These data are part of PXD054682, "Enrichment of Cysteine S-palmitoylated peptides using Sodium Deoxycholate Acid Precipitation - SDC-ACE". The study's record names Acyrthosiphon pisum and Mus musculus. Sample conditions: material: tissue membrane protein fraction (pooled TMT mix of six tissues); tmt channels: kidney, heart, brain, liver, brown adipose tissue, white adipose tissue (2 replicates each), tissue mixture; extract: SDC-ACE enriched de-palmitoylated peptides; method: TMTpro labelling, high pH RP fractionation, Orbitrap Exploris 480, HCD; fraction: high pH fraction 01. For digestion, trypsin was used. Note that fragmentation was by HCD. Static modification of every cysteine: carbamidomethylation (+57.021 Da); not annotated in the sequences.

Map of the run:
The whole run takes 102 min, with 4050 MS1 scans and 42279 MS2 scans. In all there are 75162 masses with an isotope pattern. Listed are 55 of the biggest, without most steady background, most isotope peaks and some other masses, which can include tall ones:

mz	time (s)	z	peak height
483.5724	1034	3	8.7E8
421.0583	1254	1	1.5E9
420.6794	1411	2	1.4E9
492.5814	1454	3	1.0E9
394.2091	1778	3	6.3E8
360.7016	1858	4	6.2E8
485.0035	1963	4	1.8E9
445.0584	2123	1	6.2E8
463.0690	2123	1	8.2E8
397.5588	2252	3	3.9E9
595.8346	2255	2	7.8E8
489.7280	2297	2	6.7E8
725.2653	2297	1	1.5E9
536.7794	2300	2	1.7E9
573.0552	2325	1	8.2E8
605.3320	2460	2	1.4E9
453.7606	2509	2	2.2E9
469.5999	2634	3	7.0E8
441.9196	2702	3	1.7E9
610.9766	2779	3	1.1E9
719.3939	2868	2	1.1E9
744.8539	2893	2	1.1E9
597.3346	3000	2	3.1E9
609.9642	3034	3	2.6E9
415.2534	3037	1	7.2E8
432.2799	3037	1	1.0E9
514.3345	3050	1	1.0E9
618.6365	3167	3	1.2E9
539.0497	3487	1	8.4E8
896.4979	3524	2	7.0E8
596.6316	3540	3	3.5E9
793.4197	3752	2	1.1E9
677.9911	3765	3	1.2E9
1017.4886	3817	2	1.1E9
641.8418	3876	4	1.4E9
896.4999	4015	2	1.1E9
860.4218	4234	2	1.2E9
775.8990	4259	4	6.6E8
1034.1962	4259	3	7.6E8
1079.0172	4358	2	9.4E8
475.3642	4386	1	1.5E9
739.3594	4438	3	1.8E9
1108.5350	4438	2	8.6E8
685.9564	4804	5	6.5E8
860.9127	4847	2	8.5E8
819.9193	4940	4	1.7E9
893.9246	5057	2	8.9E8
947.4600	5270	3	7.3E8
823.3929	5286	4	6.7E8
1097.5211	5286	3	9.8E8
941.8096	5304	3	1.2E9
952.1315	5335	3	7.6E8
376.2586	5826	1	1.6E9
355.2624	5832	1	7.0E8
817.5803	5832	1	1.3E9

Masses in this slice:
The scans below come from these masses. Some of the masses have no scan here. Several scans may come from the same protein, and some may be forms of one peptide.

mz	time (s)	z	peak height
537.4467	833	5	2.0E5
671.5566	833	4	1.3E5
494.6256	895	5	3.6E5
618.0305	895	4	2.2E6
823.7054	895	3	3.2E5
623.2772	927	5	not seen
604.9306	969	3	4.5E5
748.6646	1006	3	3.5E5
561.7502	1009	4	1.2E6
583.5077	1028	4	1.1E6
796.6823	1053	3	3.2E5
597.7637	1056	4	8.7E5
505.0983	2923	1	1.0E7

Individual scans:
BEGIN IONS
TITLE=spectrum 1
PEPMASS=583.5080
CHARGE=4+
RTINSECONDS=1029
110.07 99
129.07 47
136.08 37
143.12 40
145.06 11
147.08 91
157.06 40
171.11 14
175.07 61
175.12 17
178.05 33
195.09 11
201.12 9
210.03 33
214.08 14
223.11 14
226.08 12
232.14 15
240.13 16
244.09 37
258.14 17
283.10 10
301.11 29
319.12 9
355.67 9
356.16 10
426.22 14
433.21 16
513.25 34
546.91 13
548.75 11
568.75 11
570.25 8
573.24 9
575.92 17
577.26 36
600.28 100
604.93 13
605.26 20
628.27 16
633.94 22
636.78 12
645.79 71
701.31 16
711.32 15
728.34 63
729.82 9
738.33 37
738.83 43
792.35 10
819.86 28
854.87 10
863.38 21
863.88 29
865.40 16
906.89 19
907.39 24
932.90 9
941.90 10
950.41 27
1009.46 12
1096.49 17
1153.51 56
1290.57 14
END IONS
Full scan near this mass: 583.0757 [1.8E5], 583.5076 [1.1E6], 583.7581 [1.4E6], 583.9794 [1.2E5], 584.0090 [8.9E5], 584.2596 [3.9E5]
Annotation: 110.07 (imm(H)), 136.08 (imm(Y)), 143.12 (int(GL-CO)), 145.06 (int(SG)), 147.08 (a2), 157.06 (b2-H2O), 171.11 (int(GL)), 175.07 (b2), 175.12 (y1), 195.09 (int(HG)), 201.12 (int(LS)), 232.14 (y2), 240.13 (int(SGL-H2O)), 244.09 (b3-H2O), 258.14 (int(SGL)), 301.11 (b4-H2O), 319.12 (b4), 355.67 (y7-H2O 2+), 356.16 (y7-NH3 2+), 426.22 (y4), 433.21 (y8 2+), 513.25 (y5), 546.91 (y16 3+), 548.75 (y11 2+), 568.75 (y12-NH3 2+), 575.92 (y17 3+), 577.26 (y12 2+), 600.28 (y6), 604.93 (y18 3+), 605.26 (y18 3+ M+1), 633.94 (y19 3+), 636.78 (y13-H2O 2+), 645.79 (y13 2+), 701.31 (y14-NH3 2+), 711.32 (y7-NH3), 728.34 (y7), 729.82 (y15-NH3 2+), 738.33 (y15 2+), 738.83 (y15 2+ M+1), 819.86 (y16 2+), 854.87 (y17-NH3 2+), 863.38 (y17 2+), 863.88 (y17 2+ M+1), 865.40 (y8), 906.89 (y18 2+), 907.39 (y18 2+ M+1), 941.90 (y19-NH3 2+), 950.41 (y19 2+), 1009.46 (y10), 1096.49 (y11), 1153.51 (y12), 1290.57 (y13)
Match: SSSGLSSSYGQHGSGSHQSSGHGR
Estimated confidence: 99%
Protein: Hornerin (HRNR, Q86YZ3, Homo sapiens), a common contaminant

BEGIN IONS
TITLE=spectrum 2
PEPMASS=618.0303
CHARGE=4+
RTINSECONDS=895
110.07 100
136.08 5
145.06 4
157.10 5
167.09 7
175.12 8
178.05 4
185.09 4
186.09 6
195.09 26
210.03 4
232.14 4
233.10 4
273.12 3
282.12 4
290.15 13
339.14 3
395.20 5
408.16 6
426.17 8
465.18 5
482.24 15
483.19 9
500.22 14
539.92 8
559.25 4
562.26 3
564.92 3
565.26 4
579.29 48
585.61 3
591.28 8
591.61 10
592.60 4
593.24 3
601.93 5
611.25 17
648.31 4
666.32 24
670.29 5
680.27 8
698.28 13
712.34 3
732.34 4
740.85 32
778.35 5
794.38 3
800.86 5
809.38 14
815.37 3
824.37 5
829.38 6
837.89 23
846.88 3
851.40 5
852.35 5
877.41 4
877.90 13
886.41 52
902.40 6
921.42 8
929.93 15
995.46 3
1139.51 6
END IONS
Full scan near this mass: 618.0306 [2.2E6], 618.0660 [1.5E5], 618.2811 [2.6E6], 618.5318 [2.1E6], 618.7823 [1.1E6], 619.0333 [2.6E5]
Annotation: 110.07 (imm(H)), 136.08 (imm(Y)), 145.06 (int(GS)), 157.10 (int(SP-CO)), 167.09 (a2), 175.12 (y1), 185.09 (int(SP)), 186.09 (int(GQ)), 195.09 (b2), 232.14 (y2), 233.10 (b6-H2O 2+), 273.12 (int(SGQ)), 282.12 (b3), 290.15 (y5 2+), 339.14 (b4), 395.20 (y3), 408.16 (b5-H2O), 426.17 (b5), 465.18 (b6-H2O), 482.24 (y4), 483.19 (b6), 539.92 (y16 3+), 559.25 (b19 3+), 562.26 (y5-NH3), 579.29 (y5), 591.28 (y18 3+), 591.61 (y18 3+ M+1), 593.24 (b7-H2O), 601.93 (b20 3+), 611.25 (b7), 648.31 (y13 2+), 666.32 (y6), 670.29 (a8), 680.27 (b8-H2O), 698.28 (b8), 712.34 (y14 2+), 732.34 (y15-NH3 2+), 740.85 (y15 2+), 794.38 (y7), 809.38 (y16 2+), 824.37 (a10), 837.89 (y17 2+), 851.40 (y8), 852.35 (b10), 877.41 (y18-H2O 2+), 877.90 (y18-NH3 2+), 886.41 (y18 2+), 902.40 (b20 2+), 929.93 (y19 2+), 995.46 (y10), 1139.51 (y12)
Match: HGSGSGQSPGHGQRGSGSGQSPSYGR
Estimated confidence: 99%
Protein: Hornerin (HRNR, Q86YZ3, Homo sapiens), a common contaminant

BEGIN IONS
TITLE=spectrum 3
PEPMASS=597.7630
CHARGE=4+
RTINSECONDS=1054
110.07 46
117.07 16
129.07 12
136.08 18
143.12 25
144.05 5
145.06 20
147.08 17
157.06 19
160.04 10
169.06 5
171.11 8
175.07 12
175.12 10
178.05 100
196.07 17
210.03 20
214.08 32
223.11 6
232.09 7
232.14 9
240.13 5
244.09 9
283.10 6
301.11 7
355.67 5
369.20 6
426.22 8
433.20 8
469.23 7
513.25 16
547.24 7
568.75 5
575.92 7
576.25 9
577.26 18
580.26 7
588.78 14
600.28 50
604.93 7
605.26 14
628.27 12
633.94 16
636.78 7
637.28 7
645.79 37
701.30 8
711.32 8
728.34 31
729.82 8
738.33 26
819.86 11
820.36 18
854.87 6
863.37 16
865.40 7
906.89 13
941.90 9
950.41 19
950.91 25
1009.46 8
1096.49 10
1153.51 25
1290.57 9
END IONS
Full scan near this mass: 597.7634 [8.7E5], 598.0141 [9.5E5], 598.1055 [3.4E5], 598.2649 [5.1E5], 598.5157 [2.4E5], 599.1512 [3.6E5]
Compared with scan 1, this peptide measures about 57.02 Da heavier. Shared peaks include scan 1's y15 2+, y16 2+, y17 2+, y17 3+, y18 2+, y18 3+, y19 2+ and y19 3+. Shifted by that mass: scan 1's b2 to 232.09 (b3 here).
Annotation: 110.07 (imm(H)), 117.07 (a2), 136.08 (imm(Y)), 143.12 (int(GL-CO)), 145.06 (b2), 147.08 (int(SS-CO)), 157.06 (int(SS-H2O)), 171.11 (int(GL)), 175.07 (int(SS)), 175.12 (y1), 214.08 (b3-H2O), 232.09 (b3), 232.14 (y2), 301.11 (b4-H2O), 355.67 (y7-H2O 2+), 369.20 (y3), 426.22 (y4), 433.20 (y8 2+), 513.25 (y5), 568.75 (y12-NH3 2+), 575.92 (y17 3+), 576.25 (y17 3+ M+1), 577.26 (y12 2+), 600.28 (y6), 604.93 (y18 3+), 605.26 (y18 3+ M+1), 633.94 (y19 3+), 636.78 (y13-H2O 2+), 637.28 (y13-NH3 2+), 645.79 (y13 2+), 701.30 (y14-NH3 2+), 711.32 (y7-NH3), 728.34 (y7), 729.82 (y15-NH3 2+), 738.33 (y15 2+), 819.86 (y16 2+), 820.36 (y16 2+ M+1), 854.87 (y17-NH3 2+), 863.37 (y17 2+), 865.40 (y8), 906.89 (y18 2+), 941.90 (y19-NH3 2+), 950.41 (y19 2+), 950.91 (y19 2+ M+1), 1009.46 (y10), 1096.49 (y11), 1153.51 (y12), 1290.57 (y13)
Match: GSSSGLSSSYGQHGSGSHQSSGHGR
Estimated confidence: 99%
Protein: Hornerin (HRNR, Q86YZ3, Homo sapiens), a common contaminant

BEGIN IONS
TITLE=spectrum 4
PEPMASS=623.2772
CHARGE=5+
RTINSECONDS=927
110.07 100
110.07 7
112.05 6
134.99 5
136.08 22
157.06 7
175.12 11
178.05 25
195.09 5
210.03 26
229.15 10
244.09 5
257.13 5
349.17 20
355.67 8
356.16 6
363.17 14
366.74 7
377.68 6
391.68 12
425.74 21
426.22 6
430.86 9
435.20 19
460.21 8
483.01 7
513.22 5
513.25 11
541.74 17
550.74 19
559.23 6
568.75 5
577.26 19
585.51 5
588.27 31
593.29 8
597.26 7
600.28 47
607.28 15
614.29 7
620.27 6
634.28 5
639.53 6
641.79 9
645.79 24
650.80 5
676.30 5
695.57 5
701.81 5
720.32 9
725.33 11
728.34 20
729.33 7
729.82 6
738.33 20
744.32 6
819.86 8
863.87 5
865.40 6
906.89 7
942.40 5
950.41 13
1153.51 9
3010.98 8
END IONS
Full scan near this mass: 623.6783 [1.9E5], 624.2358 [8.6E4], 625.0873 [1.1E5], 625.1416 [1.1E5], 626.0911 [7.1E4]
Relative to scan 3, the neutral mass is about 724.33 Da heavier. The peaks in common include scan 3's y8, y12, y12 2+, y13 2+, y15 2+, y16 2+, y18 2+ and y19 2+.
Annotation: 110.07 (imm(H)), 136.08 (imm(Y)), 175.12 (y1), 195.09 (int(HG)), 257.13 (y5 2+), 355.67 (y7-H2O 2+), 356.16 (y7-NH3 2+), 363.17 (b6 2+), 391.68 (b7 2+), 426.22 (y4), 430.86 (y13 3+), 435.20 (b8 2+), 460.21 (b4), 513.22 (b10-H2O 2+), 513.25 (y5), 541.74 (b11-H2O 2+), 550.74 (b11 2+), 577.26 (y12 2+), 588.27 (b5), 600.28 (y6), 607.28 (b12 2+), 641.79 (b13-H2O 2+), 645.79 (y13 2+), 650.80 (b13 2+), 725.33 (b6), 728.34 (y7), 729.82 (y15-NH3 2+), 738.33 (y15 2+), 819.86 (y16 2+), 865.40 (y8), 906.89 (y18 2+), 950.41 (y19 2+), 1153.51 (y12)
Match: SRSEQHGSSSGLSSSYGQHGSGSHQSSGHGR
Estimated confidence: 99%
Protein: Hornerin (HRNR, Q86YZ3, Homo sapiens), a common contaminant

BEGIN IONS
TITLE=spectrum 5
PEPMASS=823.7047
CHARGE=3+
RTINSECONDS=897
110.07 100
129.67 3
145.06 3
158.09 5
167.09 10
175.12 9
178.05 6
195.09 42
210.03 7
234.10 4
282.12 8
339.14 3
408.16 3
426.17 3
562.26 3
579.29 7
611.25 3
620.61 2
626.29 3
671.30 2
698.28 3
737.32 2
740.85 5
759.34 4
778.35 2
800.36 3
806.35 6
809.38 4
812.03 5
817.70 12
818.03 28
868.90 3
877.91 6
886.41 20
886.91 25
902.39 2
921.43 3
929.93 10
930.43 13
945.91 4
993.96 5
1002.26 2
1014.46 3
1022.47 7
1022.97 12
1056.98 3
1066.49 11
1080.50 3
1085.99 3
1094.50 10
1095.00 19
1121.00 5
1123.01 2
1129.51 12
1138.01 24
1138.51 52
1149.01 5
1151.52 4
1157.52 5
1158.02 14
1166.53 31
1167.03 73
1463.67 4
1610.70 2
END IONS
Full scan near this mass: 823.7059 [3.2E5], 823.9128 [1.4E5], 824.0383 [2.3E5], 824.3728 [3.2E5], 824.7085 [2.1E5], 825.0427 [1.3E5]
The same neutral mass as scan 2, at another charge and at about the same time. Recurring here: that scan's b8, b20 2+, y1, y5, y15 2+, y16 2+, y18 2+ and y19 2+.
Annotation: 110.07 (imm(H)), 145.06 (int(GS)), 158.09 (y1-NH3), 167.09 (a2), 175.12 (y1), 195.09 (b2), 282.12 (b3), 339.14 (b4), 408.16 (b5-H2O), 426.17 (b5), 562.26 (y5-NH3), 579.29 (y5), 611.25 (b7), 698.28 (b8), 740.85 (y15 2+), 809.38 (y16 2+), 817.70 (precursor-H2O 3+), 818.03 (precursor-NH3 3+), 877.91 (y18-NH3 2+), 886.41 (y18 2+), 886.91 (y18 2+ M+1), 902.39 (b20 2+), 921.43 (y19-NH3 2+), 929.93 (y19 2+), 930.43 (y19 2+ M+1), 945.91 (b21 2+), 993.96 (y20 2+), 1022.47 (y21 2+), 1022.97 (y21 2+ M+1), 1056.98 (y22-H2O 2+), 1085.99 (y23-NH3 2+), 1094.50 (y23 2+), 1095.00 (y23 2+ M+1), 1129.51 (y24-NH3 2+), 1138.01 (y24 2+), 1138.51 (y24 2+ M+1), 1157.52 (y25-H2O 2+), 1158.02 (y25-NH3 2+), 1166.53 (y25 2+), 1167.03 (y25 2+ M+1), 1463.67 (y15-NH3)
Match: HGSGSGQSPGHGQRGSGSGQSPSYGR
Estimated confidence: 99%
Protein: Hornerin (HRNR, Q86YZ3, Homo sapiens), a common contaminant

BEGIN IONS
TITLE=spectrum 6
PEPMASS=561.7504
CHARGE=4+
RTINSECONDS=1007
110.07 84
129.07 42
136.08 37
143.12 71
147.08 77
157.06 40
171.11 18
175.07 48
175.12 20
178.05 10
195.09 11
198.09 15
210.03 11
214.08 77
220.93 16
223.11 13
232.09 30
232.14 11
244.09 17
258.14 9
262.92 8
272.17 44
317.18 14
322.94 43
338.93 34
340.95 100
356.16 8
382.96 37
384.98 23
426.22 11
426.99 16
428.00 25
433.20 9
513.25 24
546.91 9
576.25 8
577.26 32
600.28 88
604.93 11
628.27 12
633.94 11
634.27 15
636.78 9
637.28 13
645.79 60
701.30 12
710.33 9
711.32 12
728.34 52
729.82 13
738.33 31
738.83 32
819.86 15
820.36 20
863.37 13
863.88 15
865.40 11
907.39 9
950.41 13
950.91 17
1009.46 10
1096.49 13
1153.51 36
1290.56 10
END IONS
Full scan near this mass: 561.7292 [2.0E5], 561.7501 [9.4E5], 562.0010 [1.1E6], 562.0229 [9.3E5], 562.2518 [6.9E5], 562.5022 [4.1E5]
Relative to scan 1, the neutral mass is about 87.03 Da lighter. Recurring here: that scan's y13 2+, y15 2+, y16 2+, y16 3+, y17 2+, y18 3+, y19 2+ and y19 3+. Shifted by that mass: that scan's b4 to 232.09 (b3 here).
Annotation: 110.07 (imm(H)), 136.08 (imm(Y)), 143.12 (int(GL-CO)), 147.08 (a2), 157.06 (b2-H2O), 171.11 (int(GL)), 175.07 (b2), 175.12 (y1), 195.09 (int(HG)), 214.08 (b3-H2O), 232.09 (b3), 232.14 (y2), 258.14 (int(SGL)), 356.16 (y7-NH3 2+), 426.22 (y4), 433.20 (y8 2+), 513.25 (y5), 546.91 (y16 3+), 577.26 (y12 2+), 600.28 (y6), 604.93 (y18 3+), 633.94 (y19 3+), 634.27 (y19 3+ M+1), 636.78 (y13-H2O 2+), 637.28 (y13-NH3 2+), 645.79 (y13 2+), 701.30 (y14-NH3 2+), 710.33 (y7-H2O), 711.32 (y7-NH3), 728.34 (y7), 729.82 (y15-NH3 2+), 738.33 (y15 2+), 738.83 (y15 2+ M+1), 819.86 (y16 2+), 820.36 (y16 2+ M+1), 863.37 (y17 2+), 863.88 (y17 2+ M+1), 865.40 (y8), 950.41 (y19 2+), 950.91 (y19 2+ M+1), 1009.46 (y10), 1096.49 (y11), 1153.51 (y12), 1290.56 (y13)
Match: SSGLSSSYGQHGSGSHQSSGHGR
Estimated confidence: 99%
Protein: Hornerin (HRNR, Q86YZ3, Homo sapiens), a common contaminant

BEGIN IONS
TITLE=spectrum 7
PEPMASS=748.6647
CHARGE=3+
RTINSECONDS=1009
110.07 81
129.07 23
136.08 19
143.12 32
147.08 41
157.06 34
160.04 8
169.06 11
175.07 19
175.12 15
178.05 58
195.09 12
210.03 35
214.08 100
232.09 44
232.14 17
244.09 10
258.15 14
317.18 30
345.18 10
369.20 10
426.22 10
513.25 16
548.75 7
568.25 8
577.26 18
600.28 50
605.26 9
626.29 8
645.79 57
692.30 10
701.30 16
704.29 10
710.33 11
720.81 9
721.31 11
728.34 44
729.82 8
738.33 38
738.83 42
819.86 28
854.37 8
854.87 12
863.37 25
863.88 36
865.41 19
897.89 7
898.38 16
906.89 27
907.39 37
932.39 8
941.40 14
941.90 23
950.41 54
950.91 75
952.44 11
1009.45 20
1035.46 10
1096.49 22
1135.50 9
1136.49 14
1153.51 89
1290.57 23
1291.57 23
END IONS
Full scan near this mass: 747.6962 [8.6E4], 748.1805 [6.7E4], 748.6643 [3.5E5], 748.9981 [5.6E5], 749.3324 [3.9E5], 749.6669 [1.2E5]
The same neutral mass as scan 6, at another charge and at about the same time. Recurring here: scan 6's y12, y12 2+, y13, y13 2+, y15 2+, y16 2+, y17 2+ and y19 2+.
Annotation: 110.07 (imm(H)), 136.08 (imm(Y)), 147.08 (a2), 157.06 (b2-H2O), 175.07 (b2), 175.12 (y1), 195.09 (int(HG)), 214.08 (b3-H2O), 232.09 (b3), 232.14 (y2), 258.15 (int(SGL)), 317.18 (a4), 345.18 (b4), 369.20 (y3), 426.22 (y4), 513.25 (y5), 548.75 (y11 2+), 568.25 (y12-H2O 2+), 577.26 (y12 2+), 600.28 (y6), 645.79 (y13 2+), 701.30 (y14-NH3 2+), 710.33 (y7-H2O), 728.34 (y7), 729.82 (y15-NH3 2+), 738.33 (y15 2+), 738.83 (y15 2+ M+1), 819.86 (y16 2+), 854.37 (y17-H2O 2+), 854.87 (y17-H2O 2+ M+1), 863.37 (y17 2+), 863.88 (y17 2+ M+1), 865.41 (y8), 897.89 (y18-H2O 2+), 898.38 (y18-NH3 2+), 906.89 (y18 2+), 907.39 (y18 2+ M+1), 941.40 (y19-H2O 2+), 941.90 (y19-NH3 2+), 950.41 (y19 2+), 950.91 (y19 2+ M+1), 952.44 (y9), 1009.45 (y10), 1035.46 (y21 2+), 1096.49 (y11), 1135.50 (y12-H2O), 1136.49 (y12-NH3), 1153.51 (y12), 1290.57 (y13), 1291.57 (y13 M+1)
Match: SSGLSSSYGQHGSGSHQSSGHGR
Estimated confidence: 99%
Protein: Hornerin (HRNR, Q86YZ3, Homo sapiens), a common contaminant

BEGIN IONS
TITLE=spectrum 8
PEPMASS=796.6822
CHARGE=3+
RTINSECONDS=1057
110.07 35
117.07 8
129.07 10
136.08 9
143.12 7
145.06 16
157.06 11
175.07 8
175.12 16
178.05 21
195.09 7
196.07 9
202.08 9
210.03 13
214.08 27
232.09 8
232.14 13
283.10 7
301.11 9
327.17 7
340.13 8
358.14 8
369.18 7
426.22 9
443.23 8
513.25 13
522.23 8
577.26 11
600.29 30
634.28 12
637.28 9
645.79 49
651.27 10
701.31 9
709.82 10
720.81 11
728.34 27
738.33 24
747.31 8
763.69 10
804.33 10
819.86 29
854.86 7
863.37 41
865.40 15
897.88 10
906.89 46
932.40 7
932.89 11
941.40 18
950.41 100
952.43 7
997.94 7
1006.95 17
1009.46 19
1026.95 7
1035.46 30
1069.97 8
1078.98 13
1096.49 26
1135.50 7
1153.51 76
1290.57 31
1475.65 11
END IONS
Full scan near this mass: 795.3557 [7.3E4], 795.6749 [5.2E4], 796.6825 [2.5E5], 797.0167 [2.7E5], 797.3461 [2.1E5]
The same neutral mass as scan 3, at another charge and at about the same time. Recurring here: that scan's y12 2+, y13, y13 2+, y15 2+, y16 2+, y17 2+, y18 2+ and y19 2+.
Annotation: 110.07 (imm(H)), 117.07 (a2), 136.08 (imm(Y)), 145.06 (b2), 157.06 (int(SS-H2O)), 175.07 (int(SS)), 175.12 (y1), 195.09 (int(HG)), 202.08 (int(GSG)), 214.08 (b3-H2O), 232.09 (b3), 232.14 (y2), 301.11 (b4-H2O), 358.14 (b5-H2O), 426.22 (y4), 513.25 (y5), 577.26 (y12 2+), 600.29 (y6), 637.28 (y13-NH3 2+), 645.79 (y13 2+), 701.31 (y14-NH3 2+), 709.82 (y14 2+), 728.34 (y7), 738.33 (y15 2+), 819.86 (y16 2+), 854.86 (y17-NH3 2+), 863.37 (y17 2+), 865.40 (y8), 897.88 (y18-H2O 2+), 906.89 (y18 2+), 941.40 (y19-H2O 2+), 950.41 (y19 2+), 952.43 (y9), 997.94 (y20-H2O 2+), 1006.95 (y20 2+), 1009.46 (y10), 1026.95 (y21-NH3 2+), 1035.46 (y21 2+), 1069.97 (y22-H2O 2+), 1078.98 (y22 2+), 1096.49 (y11), 1135.50 (y12-H2O), 1153.51 (y12), 1290.57 (y13), 1475.65 (y15)
Match: GSSSGLSSSYGQHGSGSHQSSGHGR
Estimated confidence: 99%
Protein: Hornerin (HRNR, Q86YZ3, Homo sapiens), a common contaminant

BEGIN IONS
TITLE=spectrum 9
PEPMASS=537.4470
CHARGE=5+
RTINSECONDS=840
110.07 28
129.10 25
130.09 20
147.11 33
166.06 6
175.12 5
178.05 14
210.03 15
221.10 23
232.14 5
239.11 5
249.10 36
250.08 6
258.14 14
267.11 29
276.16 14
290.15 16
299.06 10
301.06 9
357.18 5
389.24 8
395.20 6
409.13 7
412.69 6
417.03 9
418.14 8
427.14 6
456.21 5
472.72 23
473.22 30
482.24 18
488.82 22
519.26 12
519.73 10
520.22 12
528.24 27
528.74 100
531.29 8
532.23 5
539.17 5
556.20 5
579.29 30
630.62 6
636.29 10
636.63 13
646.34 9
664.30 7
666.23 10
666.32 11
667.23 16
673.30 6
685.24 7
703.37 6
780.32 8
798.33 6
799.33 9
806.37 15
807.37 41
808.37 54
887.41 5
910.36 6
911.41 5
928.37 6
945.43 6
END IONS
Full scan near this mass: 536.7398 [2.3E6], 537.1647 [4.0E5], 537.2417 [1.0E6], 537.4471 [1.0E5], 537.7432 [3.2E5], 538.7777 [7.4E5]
Against scan 2, this peptide measures about 214.11 Da heavier. Shared peaks include that scan's y1, y2, y3, y4, y5, y5 2+ and y6. Moved by the same mass, divided by the ion's charge: scan 2's b19 3+ to 630.62 (b21 3+ here), b20 3+ to 673.30 (b22 3+ here).
Annotation: 110.07 (imm(H)), 175.12 (y1), 232.14 (y2), 290.15 (y5 2+), 395.20 (y3), 412.69 (b9 2+), 456.21 (b10 2+), 482.24 (y4), 579.29 (y5), 630.62 (b21 3+), 666.32 (y6), 673.30 (b22 3+), 806.37 (b9-H2O), 911.41 (b10), 945.43 (b21 2+)
Match: GRHGSGSGQSPGHGQ(+0.98)RGSGSGQSPSYGR
Estimated confidence: 60%
Alternatives: GRHGSGSGQSPGHGQRGSGSGQ(+0.98)SPSYGR, probability 20%
The peaks do not settle the modification site.
Protein: Hornerin (HRNR, Q86YZ3, Homo sapiens), a common contaminant, if the peptide is right

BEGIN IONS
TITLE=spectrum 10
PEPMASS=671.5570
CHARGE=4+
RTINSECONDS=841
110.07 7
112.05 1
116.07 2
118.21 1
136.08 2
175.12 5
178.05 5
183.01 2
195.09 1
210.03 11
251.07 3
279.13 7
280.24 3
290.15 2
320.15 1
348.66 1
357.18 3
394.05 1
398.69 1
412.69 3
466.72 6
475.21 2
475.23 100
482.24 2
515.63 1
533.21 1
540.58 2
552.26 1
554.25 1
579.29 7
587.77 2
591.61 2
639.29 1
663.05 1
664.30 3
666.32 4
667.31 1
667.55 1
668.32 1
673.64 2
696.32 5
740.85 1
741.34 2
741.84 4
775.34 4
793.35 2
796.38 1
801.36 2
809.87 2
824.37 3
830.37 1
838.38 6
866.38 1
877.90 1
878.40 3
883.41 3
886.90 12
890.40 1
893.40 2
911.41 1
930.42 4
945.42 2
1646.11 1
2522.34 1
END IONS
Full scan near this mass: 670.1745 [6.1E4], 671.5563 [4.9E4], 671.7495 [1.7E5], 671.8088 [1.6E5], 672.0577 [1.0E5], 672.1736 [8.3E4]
Compared with scan 2, the neutral mass is about 214.11 Da heavier. Shared peaks include scan 2's y1, y4, y5, y5 2+ and y6.
Annotation: 110.07 (imm(H)), 136.08 (imm(Y)), 175.12 (y1), 290.15 (y5 2+), 320.15 (b7 2+), 348.66 (b8 2+), 412.69 (b9 2+), 482.24 (y4), 552.26 (b6), 579.29 (y5), 591.61 (y18 3+), 639.29 (b7), 666.32 (y6), 668.32 (a8), 696.32 (b8), 741.34 (y15 2+), 741.84 (y15 2+ M+1), 796.38 (a9), 809.87 (y16 2+), 824.37 (b9), 838.38 (y17 2+), 877.90 (y18-H2O 2+), 878.40 (y18-NH3 2+), 883.41 (a10), 886.90 (y18 2+), 893.40 (b10-H2O), 911.41 (b10), 930.42 (y19 2+), 945.42 (b21 2+)
Match: GRHGSGSGQSPGHGQ(+0.98)RGSGSGQSPSYGR
Estimated confidence: 80%
Alternatives: GRHGSGSGQSPGHGQRGSGSGQ(+0.98)SPSYGR, probability 5%
The peaks do not settle the modification site.
Protein: Hornerin (HRNR, Q86YZ3, Homo sapiens), a common contaminant

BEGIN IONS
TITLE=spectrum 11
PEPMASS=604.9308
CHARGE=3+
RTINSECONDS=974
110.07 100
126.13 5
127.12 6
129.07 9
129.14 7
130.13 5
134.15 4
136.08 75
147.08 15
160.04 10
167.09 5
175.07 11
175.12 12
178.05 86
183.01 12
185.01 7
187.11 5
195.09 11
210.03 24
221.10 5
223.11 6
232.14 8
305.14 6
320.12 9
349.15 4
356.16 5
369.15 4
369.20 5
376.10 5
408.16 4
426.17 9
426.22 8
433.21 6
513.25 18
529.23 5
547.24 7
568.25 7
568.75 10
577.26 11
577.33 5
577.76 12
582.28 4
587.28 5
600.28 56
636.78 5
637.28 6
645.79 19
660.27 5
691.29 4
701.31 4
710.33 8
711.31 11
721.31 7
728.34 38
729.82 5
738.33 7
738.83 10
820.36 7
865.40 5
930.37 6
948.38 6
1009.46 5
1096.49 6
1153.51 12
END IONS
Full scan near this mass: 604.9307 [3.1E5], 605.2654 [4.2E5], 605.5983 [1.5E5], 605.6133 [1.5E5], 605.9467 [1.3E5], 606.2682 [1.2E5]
Compared with scan 7, this peptide measures about 431.20 Da lighter. Recurring here: that scan's y7, y8, y10, y11, y12, y12 2+, y13 2+ and y15 2+.
Annotation: 110.07 (imm(H)), 136.08 (imm(Y)), 147.08 (a2), 167.09 (int(HG-CO)), 175.07 (b2), 175.12 (y1), 195.09 (int(HG)), 232.14 (y2), 320.12 (b3-H2O), 349.15 (int(YGQ)), 356.16 (y7-NH3 2+), 369.15 (int(SGSH)), 369.20 (y3), 426.22 (y4), 433.21 (y8 2+), 513.25 (y5), 568.25 (y12-H2O 2+), 568.75 (y12-NH3 2+), 577.26 (y12 2+), 577.76 (y12 2+ M+1), 582.28 (y6-H2O), 600.28 (y6), 636.78 (y13-H2O 2+), 637.28 (y13-NH3 2+), 645.79 (y13 2+), 660.27 (b6), 701.31 (y14-NH3 2+), 710.33 (y7-H2O), 711.31 (y7-NH3), 728.34 (y7), 729.82 (y15-NH3 2+), 738.33 (y15 2+), 738.83 (y15 2+ M+1), 865.40 (y8), 930.37 (b10-H2O), 948.38 (b10), 1009.46 (y10), 1096.49 (y11), 1153.51 (y12)
Match: SSYGQHGSGSHQSSGHGR
Estimated confidence: 99%
Protein: Hornerin (HRNR, Q86YZ3, Homo sapiens), a common contaminant

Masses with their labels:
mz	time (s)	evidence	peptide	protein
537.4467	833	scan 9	GRHGSGSGQSPGHGQ(+0.98)RGSGSGQSPSYGR (uncertain)	HRNR of Homo sapiens, a contaminant, if the peptide is right
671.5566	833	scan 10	GRHGSGSGQSPGHGQ(+0.98)RGSGSGQSPSYGR (site uncertain)	HRNR of Homo sapiens, a contaminant
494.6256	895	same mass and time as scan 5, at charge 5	HGSGSGQSPGHGQRGSGSGQSPSYGR	HRNR of Homo sapiens, a contaminant
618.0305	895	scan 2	HGSGSGQSPGHGQRGSGSGQSPSYGR	HRNR of Homo sapiens, a contaminant
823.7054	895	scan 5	HGSGSGQSPGHGQRGSGSGQSPSYGR	HRNR of Homo sapiens, a contaminant
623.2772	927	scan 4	SRSEQHGSSSGLSSSYGQHGSGSHQSSGHGR	HRNR of Homo sapiens, a contaminant
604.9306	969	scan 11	SSYGQHGSGSHQSSGHGR	HRNR of Homo sapiens, a contaminant
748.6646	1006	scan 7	SSGLSSSYGQHGSGSHQSSGHGR	HRNR of Homo sapiens, a contaminant
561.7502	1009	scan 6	SSGLSSSYGQHGSGSHQSSGHGR	HRNR of Homo sapiens, a contaminant
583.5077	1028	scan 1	SSSGLSSSYGQHGSGSHQSSGHGR	HRNR of Homo sapiens, a contaminant
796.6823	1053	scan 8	GSSSGLSSSYGQHGSGSHQSSGHGR	HRNR of Homo sapiens, a contaminant
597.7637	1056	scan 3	GSSSGLSSSYGQHGSGSHQSSGHGR	HRNR of Homo sapiens, a contaminant
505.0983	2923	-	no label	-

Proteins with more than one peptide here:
- Scans 1, 2, 3, 4, 5, 6, 7, 8, 10 and 11: 7 peptides of Hornerin (HRNR, Q86YZ3, Homo sapiens), a common contaminant. These scans cover residues 737-767 and 881-908 of its 2850 residues. Scan 9 may belong here too.